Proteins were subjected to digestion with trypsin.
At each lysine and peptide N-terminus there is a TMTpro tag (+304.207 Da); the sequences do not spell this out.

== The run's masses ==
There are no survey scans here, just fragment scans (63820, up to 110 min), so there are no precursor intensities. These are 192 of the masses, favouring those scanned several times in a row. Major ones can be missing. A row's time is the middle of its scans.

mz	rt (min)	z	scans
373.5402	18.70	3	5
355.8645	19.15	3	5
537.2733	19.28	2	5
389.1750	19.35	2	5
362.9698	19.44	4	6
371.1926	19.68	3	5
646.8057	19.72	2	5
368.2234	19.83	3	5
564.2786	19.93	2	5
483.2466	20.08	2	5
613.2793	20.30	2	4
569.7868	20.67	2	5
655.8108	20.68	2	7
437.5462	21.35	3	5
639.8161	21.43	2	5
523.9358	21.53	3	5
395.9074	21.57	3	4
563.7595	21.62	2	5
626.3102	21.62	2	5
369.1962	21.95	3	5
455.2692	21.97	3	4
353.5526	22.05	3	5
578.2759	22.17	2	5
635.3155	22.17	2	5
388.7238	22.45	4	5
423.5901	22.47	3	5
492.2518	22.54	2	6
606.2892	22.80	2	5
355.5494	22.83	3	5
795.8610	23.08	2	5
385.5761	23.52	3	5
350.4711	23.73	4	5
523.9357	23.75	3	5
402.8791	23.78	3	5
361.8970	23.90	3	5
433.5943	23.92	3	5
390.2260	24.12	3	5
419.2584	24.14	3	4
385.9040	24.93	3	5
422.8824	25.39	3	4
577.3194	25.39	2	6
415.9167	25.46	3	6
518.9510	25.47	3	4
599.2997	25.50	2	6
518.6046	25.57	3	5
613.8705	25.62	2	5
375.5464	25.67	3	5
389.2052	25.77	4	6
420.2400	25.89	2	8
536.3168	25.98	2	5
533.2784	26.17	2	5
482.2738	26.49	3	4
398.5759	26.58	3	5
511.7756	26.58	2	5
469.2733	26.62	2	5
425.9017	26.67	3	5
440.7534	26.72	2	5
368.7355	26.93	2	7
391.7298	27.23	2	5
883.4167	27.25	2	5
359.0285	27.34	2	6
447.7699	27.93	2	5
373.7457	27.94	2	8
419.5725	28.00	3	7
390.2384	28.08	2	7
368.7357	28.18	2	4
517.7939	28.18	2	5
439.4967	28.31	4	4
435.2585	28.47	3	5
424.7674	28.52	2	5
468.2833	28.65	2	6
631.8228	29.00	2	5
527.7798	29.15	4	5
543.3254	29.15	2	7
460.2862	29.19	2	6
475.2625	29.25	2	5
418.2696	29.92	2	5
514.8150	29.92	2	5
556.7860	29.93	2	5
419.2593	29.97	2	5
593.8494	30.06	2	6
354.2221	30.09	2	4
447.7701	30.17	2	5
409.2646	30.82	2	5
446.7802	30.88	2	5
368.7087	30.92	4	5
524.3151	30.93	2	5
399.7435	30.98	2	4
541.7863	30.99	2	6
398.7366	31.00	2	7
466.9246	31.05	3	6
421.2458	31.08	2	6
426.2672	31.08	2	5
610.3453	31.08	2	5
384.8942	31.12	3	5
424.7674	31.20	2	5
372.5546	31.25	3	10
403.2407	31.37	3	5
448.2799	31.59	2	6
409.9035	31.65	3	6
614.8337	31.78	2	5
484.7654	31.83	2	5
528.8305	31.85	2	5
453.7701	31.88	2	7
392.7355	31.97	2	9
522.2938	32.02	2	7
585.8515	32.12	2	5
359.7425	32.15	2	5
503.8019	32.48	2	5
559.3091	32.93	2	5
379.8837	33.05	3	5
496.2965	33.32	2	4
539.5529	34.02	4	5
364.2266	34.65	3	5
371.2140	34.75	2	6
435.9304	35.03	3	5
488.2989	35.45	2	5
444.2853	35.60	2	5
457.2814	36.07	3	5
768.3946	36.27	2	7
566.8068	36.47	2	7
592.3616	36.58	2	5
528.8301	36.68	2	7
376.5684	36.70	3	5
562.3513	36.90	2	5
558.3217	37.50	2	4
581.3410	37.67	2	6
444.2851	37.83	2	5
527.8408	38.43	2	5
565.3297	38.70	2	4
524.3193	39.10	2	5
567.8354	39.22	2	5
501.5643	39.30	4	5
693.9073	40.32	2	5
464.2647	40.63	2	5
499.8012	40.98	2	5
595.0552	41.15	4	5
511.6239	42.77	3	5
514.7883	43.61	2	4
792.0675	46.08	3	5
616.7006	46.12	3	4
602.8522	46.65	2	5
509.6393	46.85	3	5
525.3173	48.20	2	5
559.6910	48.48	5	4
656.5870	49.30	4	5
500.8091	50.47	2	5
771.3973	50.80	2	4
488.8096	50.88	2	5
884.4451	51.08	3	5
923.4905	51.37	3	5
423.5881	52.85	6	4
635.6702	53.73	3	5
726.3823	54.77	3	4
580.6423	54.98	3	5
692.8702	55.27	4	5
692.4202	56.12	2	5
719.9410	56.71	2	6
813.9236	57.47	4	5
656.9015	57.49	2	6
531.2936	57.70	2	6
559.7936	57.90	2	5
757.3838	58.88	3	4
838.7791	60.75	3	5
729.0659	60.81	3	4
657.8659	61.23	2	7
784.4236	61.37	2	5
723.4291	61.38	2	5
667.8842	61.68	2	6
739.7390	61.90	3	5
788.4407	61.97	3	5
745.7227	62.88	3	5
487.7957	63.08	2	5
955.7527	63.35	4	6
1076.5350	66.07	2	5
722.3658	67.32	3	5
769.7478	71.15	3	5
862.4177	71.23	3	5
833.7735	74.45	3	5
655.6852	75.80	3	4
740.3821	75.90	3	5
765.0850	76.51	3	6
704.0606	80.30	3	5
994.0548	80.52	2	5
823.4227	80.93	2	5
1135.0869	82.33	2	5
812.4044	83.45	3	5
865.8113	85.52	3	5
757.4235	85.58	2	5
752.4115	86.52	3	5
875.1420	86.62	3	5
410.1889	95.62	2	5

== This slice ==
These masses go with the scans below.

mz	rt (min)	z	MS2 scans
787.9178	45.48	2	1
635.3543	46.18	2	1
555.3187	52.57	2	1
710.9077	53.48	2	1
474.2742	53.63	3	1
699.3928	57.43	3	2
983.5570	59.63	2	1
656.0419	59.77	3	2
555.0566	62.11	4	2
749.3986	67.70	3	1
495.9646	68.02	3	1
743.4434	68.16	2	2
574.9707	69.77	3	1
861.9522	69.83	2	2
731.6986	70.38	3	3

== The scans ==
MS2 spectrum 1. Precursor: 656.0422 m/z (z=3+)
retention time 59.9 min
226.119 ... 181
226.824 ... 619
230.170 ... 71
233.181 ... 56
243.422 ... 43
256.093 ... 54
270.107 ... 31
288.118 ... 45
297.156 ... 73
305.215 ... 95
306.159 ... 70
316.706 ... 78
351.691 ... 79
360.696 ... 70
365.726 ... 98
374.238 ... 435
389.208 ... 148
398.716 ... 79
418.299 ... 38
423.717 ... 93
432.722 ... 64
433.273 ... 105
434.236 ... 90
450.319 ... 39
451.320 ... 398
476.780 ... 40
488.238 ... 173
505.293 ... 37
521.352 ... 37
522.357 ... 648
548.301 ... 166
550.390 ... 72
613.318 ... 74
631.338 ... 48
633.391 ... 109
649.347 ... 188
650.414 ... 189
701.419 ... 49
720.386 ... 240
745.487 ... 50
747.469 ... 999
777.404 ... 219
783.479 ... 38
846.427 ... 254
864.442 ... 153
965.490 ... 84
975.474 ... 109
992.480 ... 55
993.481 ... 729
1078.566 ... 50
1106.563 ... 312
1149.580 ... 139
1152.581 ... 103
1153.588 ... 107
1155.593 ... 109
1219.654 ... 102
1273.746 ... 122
Call: QDTAGSELLPQAK - firm
Fragment annotation: [(226.119, "int(PQ)"), (270.107, "int(DTA-H2O)"), (288.118, "int(DTA)"), (297.156, "int(PQA)"), (305.215, "whole tag"), (365.726, "y_4-NH3++"), (374.238, "y_4++"), (433.273, "b_1"), (451.320, "y_1"), (522.357, "y_2"), (548.301, "b_2"), (631.338, "b_3-H2O"), (633.391, "y_3-NH3"), (649.347, "b_3"), (650.414, "y_3"), (720.386, "b_4"), (747.469, "y_4"), (777.404, "b_5"), (846.427, "b_6-H2O"), (864.442, "b_6"), (965.490, "a_7"), (975.474, "b_7-H2O"), (993.481, "b_7"), (1078.566, "a_8"), (1106.563, "b_8"), (1219.654, "b_9")]

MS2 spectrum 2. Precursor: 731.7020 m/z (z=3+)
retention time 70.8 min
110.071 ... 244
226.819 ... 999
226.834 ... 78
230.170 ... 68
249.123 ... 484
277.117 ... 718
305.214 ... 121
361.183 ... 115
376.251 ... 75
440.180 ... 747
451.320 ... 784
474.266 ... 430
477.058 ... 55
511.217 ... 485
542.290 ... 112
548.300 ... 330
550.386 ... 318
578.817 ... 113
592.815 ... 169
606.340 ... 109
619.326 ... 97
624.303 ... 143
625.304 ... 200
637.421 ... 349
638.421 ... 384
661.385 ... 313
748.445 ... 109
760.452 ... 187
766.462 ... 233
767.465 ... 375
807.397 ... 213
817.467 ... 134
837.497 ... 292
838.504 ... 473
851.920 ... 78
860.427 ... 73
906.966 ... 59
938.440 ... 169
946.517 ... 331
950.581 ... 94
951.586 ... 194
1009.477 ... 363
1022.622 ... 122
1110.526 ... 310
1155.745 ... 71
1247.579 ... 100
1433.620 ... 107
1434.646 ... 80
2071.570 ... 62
Call: AGDIVGEHTAMFADIGER - firm
Fragment annotation: [(110.071, "immonium H"), (305.214, "whole tag"), (361.183, "y_3"), (376.251, "b_1"), (474.266, "y_4"), (542.290, "b_8++"), (548.300, "b_3"), (592.815, "b_9++"), (619.326, "b_10-H2O++"), (661.385, "b_4"), (760.452, "b_5"), (807.397, "y_7"), (817.467, "b_6"), (860.427, "b_14++"), (938.440, "y_8"), (946.517, "b_7"), (1009.477, "y_9"), (1110.526, "y_10"), (1247.579, "y_11")]

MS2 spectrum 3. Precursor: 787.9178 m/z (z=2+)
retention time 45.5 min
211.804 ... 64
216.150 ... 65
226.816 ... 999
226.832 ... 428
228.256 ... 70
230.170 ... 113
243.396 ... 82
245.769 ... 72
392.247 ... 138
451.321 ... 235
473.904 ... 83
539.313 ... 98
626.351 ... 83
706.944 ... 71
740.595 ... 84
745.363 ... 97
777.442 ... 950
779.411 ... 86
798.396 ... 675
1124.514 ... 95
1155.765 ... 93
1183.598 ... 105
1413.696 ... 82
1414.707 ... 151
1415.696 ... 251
Call: SFSGDPNDK - firm
Fragment annotation: [(392.247, "b_1"), (451.321, "y_1"), (539.313, "b_2"), (626.351, "b_3"), (777.442, "y_4"), (779.411, "prec-NH3++"), (798.396, "b_5"), (1124.514, "b_8"), (1183.598, "y_8")]

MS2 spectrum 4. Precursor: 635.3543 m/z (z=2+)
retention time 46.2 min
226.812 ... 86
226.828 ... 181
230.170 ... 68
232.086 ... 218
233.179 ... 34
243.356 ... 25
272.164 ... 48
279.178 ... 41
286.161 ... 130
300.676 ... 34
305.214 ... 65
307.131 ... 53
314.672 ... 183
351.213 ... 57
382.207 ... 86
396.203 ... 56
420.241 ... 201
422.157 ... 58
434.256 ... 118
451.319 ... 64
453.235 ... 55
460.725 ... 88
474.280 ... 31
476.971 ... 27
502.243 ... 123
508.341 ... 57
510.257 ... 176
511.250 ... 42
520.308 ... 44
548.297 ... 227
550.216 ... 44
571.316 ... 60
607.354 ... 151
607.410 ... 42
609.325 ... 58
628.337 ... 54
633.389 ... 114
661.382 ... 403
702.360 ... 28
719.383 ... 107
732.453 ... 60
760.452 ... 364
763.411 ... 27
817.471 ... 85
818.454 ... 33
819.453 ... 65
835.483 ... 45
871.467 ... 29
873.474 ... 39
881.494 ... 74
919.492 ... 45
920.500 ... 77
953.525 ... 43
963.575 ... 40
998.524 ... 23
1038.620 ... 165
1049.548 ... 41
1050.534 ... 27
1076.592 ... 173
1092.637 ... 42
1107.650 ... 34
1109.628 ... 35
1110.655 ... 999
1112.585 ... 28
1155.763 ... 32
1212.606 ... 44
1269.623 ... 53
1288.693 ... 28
Call: not identified

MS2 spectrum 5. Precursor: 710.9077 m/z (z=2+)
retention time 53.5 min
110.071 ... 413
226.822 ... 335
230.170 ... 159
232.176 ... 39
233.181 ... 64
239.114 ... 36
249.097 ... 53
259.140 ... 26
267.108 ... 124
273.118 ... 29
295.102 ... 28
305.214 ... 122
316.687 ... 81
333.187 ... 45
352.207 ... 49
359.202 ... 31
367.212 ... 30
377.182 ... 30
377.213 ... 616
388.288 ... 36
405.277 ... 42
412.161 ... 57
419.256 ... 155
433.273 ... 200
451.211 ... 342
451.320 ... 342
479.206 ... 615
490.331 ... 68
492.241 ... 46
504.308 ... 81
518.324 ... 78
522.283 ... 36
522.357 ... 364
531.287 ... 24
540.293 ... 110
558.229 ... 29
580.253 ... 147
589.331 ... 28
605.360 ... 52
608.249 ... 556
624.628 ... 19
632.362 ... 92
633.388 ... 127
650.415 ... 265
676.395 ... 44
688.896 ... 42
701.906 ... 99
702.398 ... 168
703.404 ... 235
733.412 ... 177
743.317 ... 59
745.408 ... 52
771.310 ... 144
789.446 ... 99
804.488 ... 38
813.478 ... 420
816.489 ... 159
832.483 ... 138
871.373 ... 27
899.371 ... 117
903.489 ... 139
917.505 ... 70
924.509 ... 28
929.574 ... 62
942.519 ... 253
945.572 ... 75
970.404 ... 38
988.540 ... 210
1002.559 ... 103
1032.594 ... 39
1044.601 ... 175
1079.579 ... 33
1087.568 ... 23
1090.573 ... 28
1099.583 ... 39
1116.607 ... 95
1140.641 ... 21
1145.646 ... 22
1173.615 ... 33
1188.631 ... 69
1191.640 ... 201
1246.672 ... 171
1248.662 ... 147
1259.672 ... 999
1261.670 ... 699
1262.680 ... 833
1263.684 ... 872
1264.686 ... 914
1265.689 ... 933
Call: QAQALLDTTR - firm
Fragment annotation: [(259.140, "y_2-NH3"), (305.214, "whole tag"), (359.202, "y_3-H2O"), (377.213, "y_3"), (405.277, "a_1"), (433.273, "b_1"), (492.241, "y_4"), (504.308, "b_2"), (632.362, "b_3"), (701.906, "prec-H2O++"), (702.398, "prec-NH3++"), (703.404, "b_4"), (789.446, "y_7"), (816.489, "b_5"), (917.505, "y_8"), (929.574, "b_6"), (988.540, "y_9"), (1044.601, "b_7"), (1145.646, "b_8")]

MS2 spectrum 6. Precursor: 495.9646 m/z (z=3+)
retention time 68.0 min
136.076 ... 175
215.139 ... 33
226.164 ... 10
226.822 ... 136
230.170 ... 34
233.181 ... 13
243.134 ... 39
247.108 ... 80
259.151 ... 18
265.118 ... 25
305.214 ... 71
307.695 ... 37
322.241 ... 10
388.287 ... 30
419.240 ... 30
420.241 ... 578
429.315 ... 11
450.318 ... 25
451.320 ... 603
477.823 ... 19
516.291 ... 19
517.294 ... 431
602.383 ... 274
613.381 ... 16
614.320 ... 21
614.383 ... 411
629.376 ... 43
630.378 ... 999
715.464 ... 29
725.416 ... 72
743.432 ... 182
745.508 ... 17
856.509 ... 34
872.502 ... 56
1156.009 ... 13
Call: DPLIEYK - firm
Fragment annotation: [(136.076, "immonium Y"), (215.139, "int(IE-CO)"), (226.164, "y_1++"), (243.134, "int(IE)"), (305.214, "whole tag"), (307.695, "y_2++"), (420.241, "b_1"), (451.320, "y_1"), (517.294, "b_2"), (602.383, "a_3"), (614.383, "y_2"), (630.378, "b_3"), (725.416, "y_3-H2O"), (743.432, "y_3"), (856.509, "y_4"), (872.502, "b_5")]

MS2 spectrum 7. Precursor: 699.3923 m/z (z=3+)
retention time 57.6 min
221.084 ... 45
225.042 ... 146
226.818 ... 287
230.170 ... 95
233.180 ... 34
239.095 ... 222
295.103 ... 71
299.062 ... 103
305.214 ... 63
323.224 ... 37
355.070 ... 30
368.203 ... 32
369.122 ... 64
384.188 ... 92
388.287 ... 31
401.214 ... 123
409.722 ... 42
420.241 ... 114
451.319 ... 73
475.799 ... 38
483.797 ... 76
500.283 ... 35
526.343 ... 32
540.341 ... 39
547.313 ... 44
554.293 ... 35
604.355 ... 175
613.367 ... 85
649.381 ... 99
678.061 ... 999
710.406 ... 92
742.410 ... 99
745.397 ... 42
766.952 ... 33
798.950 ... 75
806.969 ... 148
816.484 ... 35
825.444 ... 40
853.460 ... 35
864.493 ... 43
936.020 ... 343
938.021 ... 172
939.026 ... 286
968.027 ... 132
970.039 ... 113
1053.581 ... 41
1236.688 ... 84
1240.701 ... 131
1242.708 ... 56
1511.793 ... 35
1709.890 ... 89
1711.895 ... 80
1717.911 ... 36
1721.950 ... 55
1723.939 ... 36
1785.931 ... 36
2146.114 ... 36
Call: DNKLQM(+15.99)ELVPER - good
Fragment annotation: [(305.214, "whole tag"), (384.188, "y_3-NH3"), (401.214, "y_3"), (420.241, "b_1"), (483.797, "b_3++"), (500.283, "y_4"), (540.341, "b_4++"), (613.367, "y_5"), (678.061, "prec-CH4SO+++"), (742.410, "y_6"), (798.950, "b_8++"), (825.444, "y_7-CH4SO")]

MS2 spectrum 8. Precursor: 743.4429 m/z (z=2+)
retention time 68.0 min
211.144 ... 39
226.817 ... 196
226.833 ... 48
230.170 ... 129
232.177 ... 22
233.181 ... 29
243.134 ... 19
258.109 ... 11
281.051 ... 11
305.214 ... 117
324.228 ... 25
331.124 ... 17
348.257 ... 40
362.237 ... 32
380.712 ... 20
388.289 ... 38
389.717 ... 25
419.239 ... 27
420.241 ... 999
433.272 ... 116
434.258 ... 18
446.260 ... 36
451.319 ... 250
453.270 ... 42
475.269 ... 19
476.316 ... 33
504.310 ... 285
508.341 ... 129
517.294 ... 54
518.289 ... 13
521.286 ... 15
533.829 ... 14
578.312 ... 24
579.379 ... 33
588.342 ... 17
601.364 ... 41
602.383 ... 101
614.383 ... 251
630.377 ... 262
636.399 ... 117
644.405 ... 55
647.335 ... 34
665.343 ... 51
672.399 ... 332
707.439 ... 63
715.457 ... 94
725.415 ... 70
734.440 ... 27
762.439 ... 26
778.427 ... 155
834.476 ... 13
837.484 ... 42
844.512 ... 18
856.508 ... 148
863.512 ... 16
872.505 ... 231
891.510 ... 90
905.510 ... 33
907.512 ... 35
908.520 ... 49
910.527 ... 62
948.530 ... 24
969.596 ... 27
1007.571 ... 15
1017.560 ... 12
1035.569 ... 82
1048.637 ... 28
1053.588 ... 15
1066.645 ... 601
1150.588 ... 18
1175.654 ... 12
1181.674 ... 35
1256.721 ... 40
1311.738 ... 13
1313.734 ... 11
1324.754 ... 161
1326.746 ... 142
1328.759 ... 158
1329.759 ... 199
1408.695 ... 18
Same neutral mass as scan 6, at another charge and at about the same time. Shared peaks include that scan's b_1, b_2, b_3, b_5, y_1, y_2 and y_4.
Call: DPLIEYK - good
Fragment annotation: [(211.144, "int(PL)"), (243.134, "int(IE)"), (305.214, "whole tag"), (324.228, "int(PLI)"), (420.241, "b_1"), (451.319, "y_1"), (453.270, "int(PLIE)"), (517.294, "b_2"), (533.829, "y_6++"), (602.383, "a_3"), (614.383, "y_2"), (630.377, "b_3"), (725.415, "y_3-H2O"), (734.440, "prec-H2O++"), (844.512, "a_5"), (856.508, "y_4"), (872.505, "b_5"), (969.596, "y_5"), (1007.571, "a_6"), (1017.560, "b_6-H2O"), (1035.569, "b_6"), (1048.637, "y_6-H2O"), (1066.645, "y_6")]
Probably co-isolated: EGSSLLGSDAGELAGAGK, charge 3, m/z 743.07; its peaks: y_2 508.341, b_3 578.312, y_3 579.379, y_4 636.399, b_4 665.343, y_5 707.439, b_5 778.427, b_6 891.510, b_7 948.530, b_9 1150.588

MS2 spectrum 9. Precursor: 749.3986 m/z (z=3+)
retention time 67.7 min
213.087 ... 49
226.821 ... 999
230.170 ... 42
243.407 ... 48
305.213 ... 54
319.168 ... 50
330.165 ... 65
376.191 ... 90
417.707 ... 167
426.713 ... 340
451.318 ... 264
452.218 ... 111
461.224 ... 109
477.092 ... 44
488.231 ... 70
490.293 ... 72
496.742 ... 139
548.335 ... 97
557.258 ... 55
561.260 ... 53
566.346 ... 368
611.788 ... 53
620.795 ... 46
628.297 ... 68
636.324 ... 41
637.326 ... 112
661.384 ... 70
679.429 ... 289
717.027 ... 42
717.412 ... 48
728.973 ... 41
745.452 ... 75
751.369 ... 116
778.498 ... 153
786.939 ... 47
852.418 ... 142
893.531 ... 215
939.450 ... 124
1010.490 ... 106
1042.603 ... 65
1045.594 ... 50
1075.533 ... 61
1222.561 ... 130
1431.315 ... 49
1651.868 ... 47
Call: GQM(+15.99)NTSAETIDVLS(+27.99)K - good
Fragment annotation: [(305.213, "whole tag"), (330.165, "int(TID)"), (451.318, "y_1"), (490.293, "b_2"), (548.335, "y_2-H2O"), (566.346, "y_2"), (637.326, "b_3"), (679.429, "y_3"), (751.369, "b_4"), (778.498, "y_4"), (852.418, "b_5"), (893.531, "y_5"), (939.450, "b_6"), (1010.490, "b_7"), (1075.533, "b_8-CH4SO"), (1222.561, "b_9-H2O")]

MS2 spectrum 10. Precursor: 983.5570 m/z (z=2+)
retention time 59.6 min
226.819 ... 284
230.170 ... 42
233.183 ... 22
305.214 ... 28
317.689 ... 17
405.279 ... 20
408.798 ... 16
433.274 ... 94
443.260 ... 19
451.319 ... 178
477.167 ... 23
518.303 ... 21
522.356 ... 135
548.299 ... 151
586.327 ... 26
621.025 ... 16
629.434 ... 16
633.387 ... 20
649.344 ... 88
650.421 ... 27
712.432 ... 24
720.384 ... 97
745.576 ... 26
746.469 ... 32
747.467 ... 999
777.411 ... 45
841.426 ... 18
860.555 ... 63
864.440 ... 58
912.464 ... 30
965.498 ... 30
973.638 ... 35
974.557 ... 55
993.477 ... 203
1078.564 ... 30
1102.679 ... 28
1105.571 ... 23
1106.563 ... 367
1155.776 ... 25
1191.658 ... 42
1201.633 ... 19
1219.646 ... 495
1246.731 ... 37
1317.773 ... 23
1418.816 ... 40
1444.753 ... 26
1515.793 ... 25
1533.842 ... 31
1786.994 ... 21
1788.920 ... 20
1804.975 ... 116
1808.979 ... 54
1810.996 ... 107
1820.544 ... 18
The same neutral mass as scan 1, in a different charge state and at about the same time. Recurring here: scan 1's b_6, b_7, b_8, b_9, y_1, y_2, y_3 and y_4.
Call: QDTAGSELLPQAK - firm
Fragment annotation: [(305.214, "whole tag"), (405.279, "a_1"), (433.274, "b_1"), (451.319, "y_1"), (522.356, "y_2"), (548.299, "b_2"), (633.387, "y_3-NH3"), (649.344, "b_3"), (650.421, "y_3"), (720.384, "b_4"), (747.467, "y_4"), (777.411, "b_5"), (860.555, "y_5"), (864.440, "b_6"), (973.638, "y_6"), (974.557, "prec-H2O++"), (993.477, "b_7"), (1078.564, "a_8"), (1102.679, "y_7"), (1106.563, "b_8"), (1191.658, "a_9"), (1201.633, "b_9-H2O"), (1219.646, "b_9"), (1246.731, "y_9"), (1317.773, "y_10"), (1418.816, "y_11"), (1444.753, "b_11"), (1515.793, "b_12"), (1533.842, "y_12")]

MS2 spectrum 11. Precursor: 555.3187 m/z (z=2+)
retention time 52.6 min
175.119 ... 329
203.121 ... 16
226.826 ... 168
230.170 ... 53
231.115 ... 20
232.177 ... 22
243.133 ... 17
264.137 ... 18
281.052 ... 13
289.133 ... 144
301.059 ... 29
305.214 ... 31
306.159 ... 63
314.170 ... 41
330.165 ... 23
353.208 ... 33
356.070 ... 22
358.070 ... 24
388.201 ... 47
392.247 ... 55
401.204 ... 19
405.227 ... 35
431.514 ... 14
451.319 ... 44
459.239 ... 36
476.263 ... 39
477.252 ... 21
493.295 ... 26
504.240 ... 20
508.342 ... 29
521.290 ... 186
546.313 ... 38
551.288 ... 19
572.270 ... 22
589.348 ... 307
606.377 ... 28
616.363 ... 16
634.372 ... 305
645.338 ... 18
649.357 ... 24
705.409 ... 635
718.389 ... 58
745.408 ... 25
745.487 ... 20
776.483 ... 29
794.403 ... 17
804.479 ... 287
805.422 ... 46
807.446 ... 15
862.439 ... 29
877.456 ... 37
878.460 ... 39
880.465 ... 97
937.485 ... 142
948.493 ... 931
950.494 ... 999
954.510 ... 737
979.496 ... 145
Call: SELAVMR - firm
Fragment annotation: [(175.119, "y_1"), (289.133, "y_2-NH3"), (305.214, "whole tag"), (306.159, "y_2"), (314.170, "int(ELA)"), (388.201, "y_3-NH3"), (392.247, "b_1"), (405.227, "y_3"), (459.239, "y_4-NH3"), (476.263, "y_4"), (493.295, "a_2"), (521.290, "b_2"), (546.313, "prec-H2O++"), (589.348, "y_5"), (606.377, "a_3"), (616.363, "b_3-H2O"), (634.372, "b_3"), (705.409, "b_4"), (718.389, "y_6"), (776.483, "a_5"), (804.479, "b_5")]

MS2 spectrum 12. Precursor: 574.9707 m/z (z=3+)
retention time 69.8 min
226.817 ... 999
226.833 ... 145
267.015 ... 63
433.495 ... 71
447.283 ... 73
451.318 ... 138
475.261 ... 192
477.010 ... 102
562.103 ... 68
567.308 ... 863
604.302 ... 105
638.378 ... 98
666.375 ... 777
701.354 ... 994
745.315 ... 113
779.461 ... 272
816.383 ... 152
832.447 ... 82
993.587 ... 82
Call: FDVLQDPEVNSR - firm
Fragment annotation: [(475.261, "y_4"), (567.308, "b_2"), (604.302, "y_5"), (638.378, "a_3"), (666.375, "b_3"), (701.354, "y_6"), (779.461, "b_4"), (816.383, "y_7")]

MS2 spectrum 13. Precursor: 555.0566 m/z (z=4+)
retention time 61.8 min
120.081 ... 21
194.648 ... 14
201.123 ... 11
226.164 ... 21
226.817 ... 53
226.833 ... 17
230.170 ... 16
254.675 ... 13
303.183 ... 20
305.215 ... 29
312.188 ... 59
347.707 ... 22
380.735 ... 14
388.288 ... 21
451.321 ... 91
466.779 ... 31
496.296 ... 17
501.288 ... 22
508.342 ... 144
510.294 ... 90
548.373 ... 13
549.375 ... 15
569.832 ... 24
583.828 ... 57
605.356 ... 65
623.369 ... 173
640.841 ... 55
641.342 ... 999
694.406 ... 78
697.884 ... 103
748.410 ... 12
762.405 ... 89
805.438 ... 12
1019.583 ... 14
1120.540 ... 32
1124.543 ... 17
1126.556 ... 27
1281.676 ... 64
Call: LRGETASFDIEAN(+0.98)GK - firm
Fragment annotation: [(120.081, "immonium F"), (226.164, "y_1++"), (254.675, "y_2++"), (305.215, "whole tag"), (312.188, "y_3++"), (347.707, "y_4++"), (380.735, "b_4++"), (451.321, "y_1"), (466.779, "b_6++"), (501.288, "b_7-H2O++"), (508.342, "y_2"), (510.294, "b_7++"), (583.828, "b_8++"), (605.356, "y_3-H2O"), (623.369, "y_3"), (641.342, "b_9++"), (694.406, "y_4"), (697.884, "b_10++"), (762.405, "b_11++"), (805.438, "y_5-H2O"), (1019.583, "b_7"), (1281.676, "b_9")]

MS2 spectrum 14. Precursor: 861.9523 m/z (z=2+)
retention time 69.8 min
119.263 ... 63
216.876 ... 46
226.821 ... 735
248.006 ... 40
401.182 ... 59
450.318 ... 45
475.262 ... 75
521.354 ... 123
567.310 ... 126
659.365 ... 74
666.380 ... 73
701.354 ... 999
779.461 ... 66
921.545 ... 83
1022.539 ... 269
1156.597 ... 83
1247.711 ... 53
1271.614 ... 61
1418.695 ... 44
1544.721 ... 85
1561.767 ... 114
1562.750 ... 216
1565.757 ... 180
The same neutral mass as scan 12, at another charge and at about the same time. Recurring here: scan 12's b_2, b_3, b_4, y_4 and y_6.
Call: FDVLQDPEVNSR - firm
Fragment annotation: [(475.262, "y_4"), (567.310, "b_2"), (666.380, "b_3"), (701.354, "y_6"), (779.461, "b_4"), (1022.539, "b_6"), (1156.597, "y_10"), (1271.614, "y_11")]

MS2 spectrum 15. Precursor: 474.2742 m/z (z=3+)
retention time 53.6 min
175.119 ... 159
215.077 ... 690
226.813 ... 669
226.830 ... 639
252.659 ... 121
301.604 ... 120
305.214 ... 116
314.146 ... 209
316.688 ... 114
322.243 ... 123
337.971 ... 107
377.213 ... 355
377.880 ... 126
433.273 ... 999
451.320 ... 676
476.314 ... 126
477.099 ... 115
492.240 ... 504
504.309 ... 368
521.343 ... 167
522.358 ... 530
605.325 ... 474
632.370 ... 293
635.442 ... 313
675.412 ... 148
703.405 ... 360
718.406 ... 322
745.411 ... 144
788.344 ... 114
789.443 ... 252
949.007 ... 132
The same neutral mass as scan 5, in a different charge state and at about the same time. Recurring here: that scan's b_1, b_2, b_3, b_4, y_3, y_4 and y_7.
Call: QAQALLDTTR - firm
Fragment annotation: [(175.119, "y_1"), (305.214, "whole tag"), (377.213, "y_3"), (433.273, "b_1"), (476.314, "a_2"), (492.240, "y_4"), (504.309, "b_2"), (605.325, "y_5"), (632.370, "b_3"), (675.412, "a_4"), (703.405, "b_4"), (718.406, "y_6"), (789.443, "y_7")]

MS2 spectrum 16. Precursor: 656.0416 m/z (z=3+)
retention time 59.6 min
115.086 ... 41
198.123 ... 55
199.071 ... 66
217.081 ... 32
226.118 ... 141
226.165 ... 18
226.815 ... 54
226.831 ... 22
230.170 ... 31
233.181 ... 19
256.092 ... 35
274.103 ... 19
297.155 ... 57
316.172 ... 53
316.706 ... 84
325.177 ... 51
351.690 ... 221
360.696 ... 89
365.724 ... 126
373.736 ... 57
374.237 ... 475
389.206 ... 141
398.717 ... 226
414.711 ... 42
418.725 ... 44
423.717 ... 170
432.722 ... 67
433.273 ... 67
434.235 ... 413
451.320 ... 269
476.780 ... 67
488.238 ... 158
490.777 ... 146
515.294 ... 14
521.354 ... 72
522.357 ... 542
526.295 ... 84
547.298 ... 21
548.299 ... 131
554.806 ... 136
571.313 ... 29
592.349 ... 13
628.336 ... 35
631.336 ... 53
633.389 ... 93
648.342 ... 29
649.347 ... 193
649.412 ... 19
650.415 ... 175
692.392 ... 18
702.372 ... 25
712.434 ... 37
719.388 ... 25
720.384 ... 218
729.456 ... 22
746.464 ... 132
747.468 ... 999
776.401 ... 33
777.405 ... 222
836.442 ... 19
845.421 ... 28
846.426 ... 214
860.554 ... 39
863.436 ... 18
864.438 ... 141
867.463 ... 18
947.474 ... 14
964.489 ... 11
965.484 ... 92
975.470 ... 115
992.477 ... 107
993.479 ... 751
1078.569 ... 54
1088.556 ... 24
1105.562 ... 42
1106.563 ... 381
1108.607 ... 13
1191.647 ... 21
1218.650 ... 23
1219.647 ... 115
The same precursor as scan 1 and at about the same time. Shared peaks include that scan's b_7, b_8, b_9, y_1, y_2, y_3, y_4 and y_4++.
Call: QDTAGSELLPQAK - firm
Fragment annotation: [(198.123, "int(PQ-CO)"), (199.071, "int(DT-H2O)"), (217.081, "int(DT)"), (226.118, "int(PQ)"), (226.165, "y_1++"), (256.092, "int(GSE-H2O)"), (274.103, "int(GSE)"), (297.155, "int(PQA)"), (365.724, "y_4-NH3++"), (374.237, "y_4++"), (433.273, "b_1"), (451.320, "y_1"), (522.357, "y_2"), (548.299, "b_2"), (631.336, "b_3-H2O"), (633.389, "y_3-NH3"), (649.347, "b_3"), (650.415, "y_3"), (692.392, "a_4"), (702.372, "b_4-H2O"), (720.384, "b_4"), (729.456, "y_4-H2O"), (747.468, "y_4"), (777.405, "b_5"), (836.442, "a_6"), (846.426, "b_6-H2O"), (860.554, "y_5"), (864.438, "b_6"), (965.484, "a_7"), (975.470, "b_7-H2O"), (993.479, "b_7"), (1078.569, "a_8"), (1088.556, "b_8-H2O"), (1106.563, "b_8"), (1191.647, "a_9"), (1219.647, "b_9")]

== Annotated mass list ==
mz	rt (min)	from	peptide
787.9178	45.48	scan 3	SFSGDPNDK
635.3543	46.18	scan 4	not assigned
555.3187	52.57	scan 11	SELAVMR
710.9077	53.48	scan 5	QAQALLDTTR
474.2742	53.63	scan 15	QAQALLDTTR
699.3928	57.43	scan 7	DNKLQM(+15.99)ELVPER
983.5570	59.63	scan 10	QDTAGSELLPQAK
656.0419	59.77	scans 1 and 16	QDTAGSELLPQAK
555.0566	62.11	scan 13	LRGETASFDIEAN(+0.98)GK
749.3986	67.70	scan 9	GQM(+15.99)NTSAETIDVLS(+27.99)K
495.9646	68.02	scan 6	DPLIEYK
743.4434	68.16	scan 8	DPLIEYK
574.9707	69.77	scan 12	FDVLQDPEVNSR
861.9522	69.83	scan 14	FDVLQDPEVNSR
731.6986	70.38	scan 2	AGDIVGEHTAMFADIGER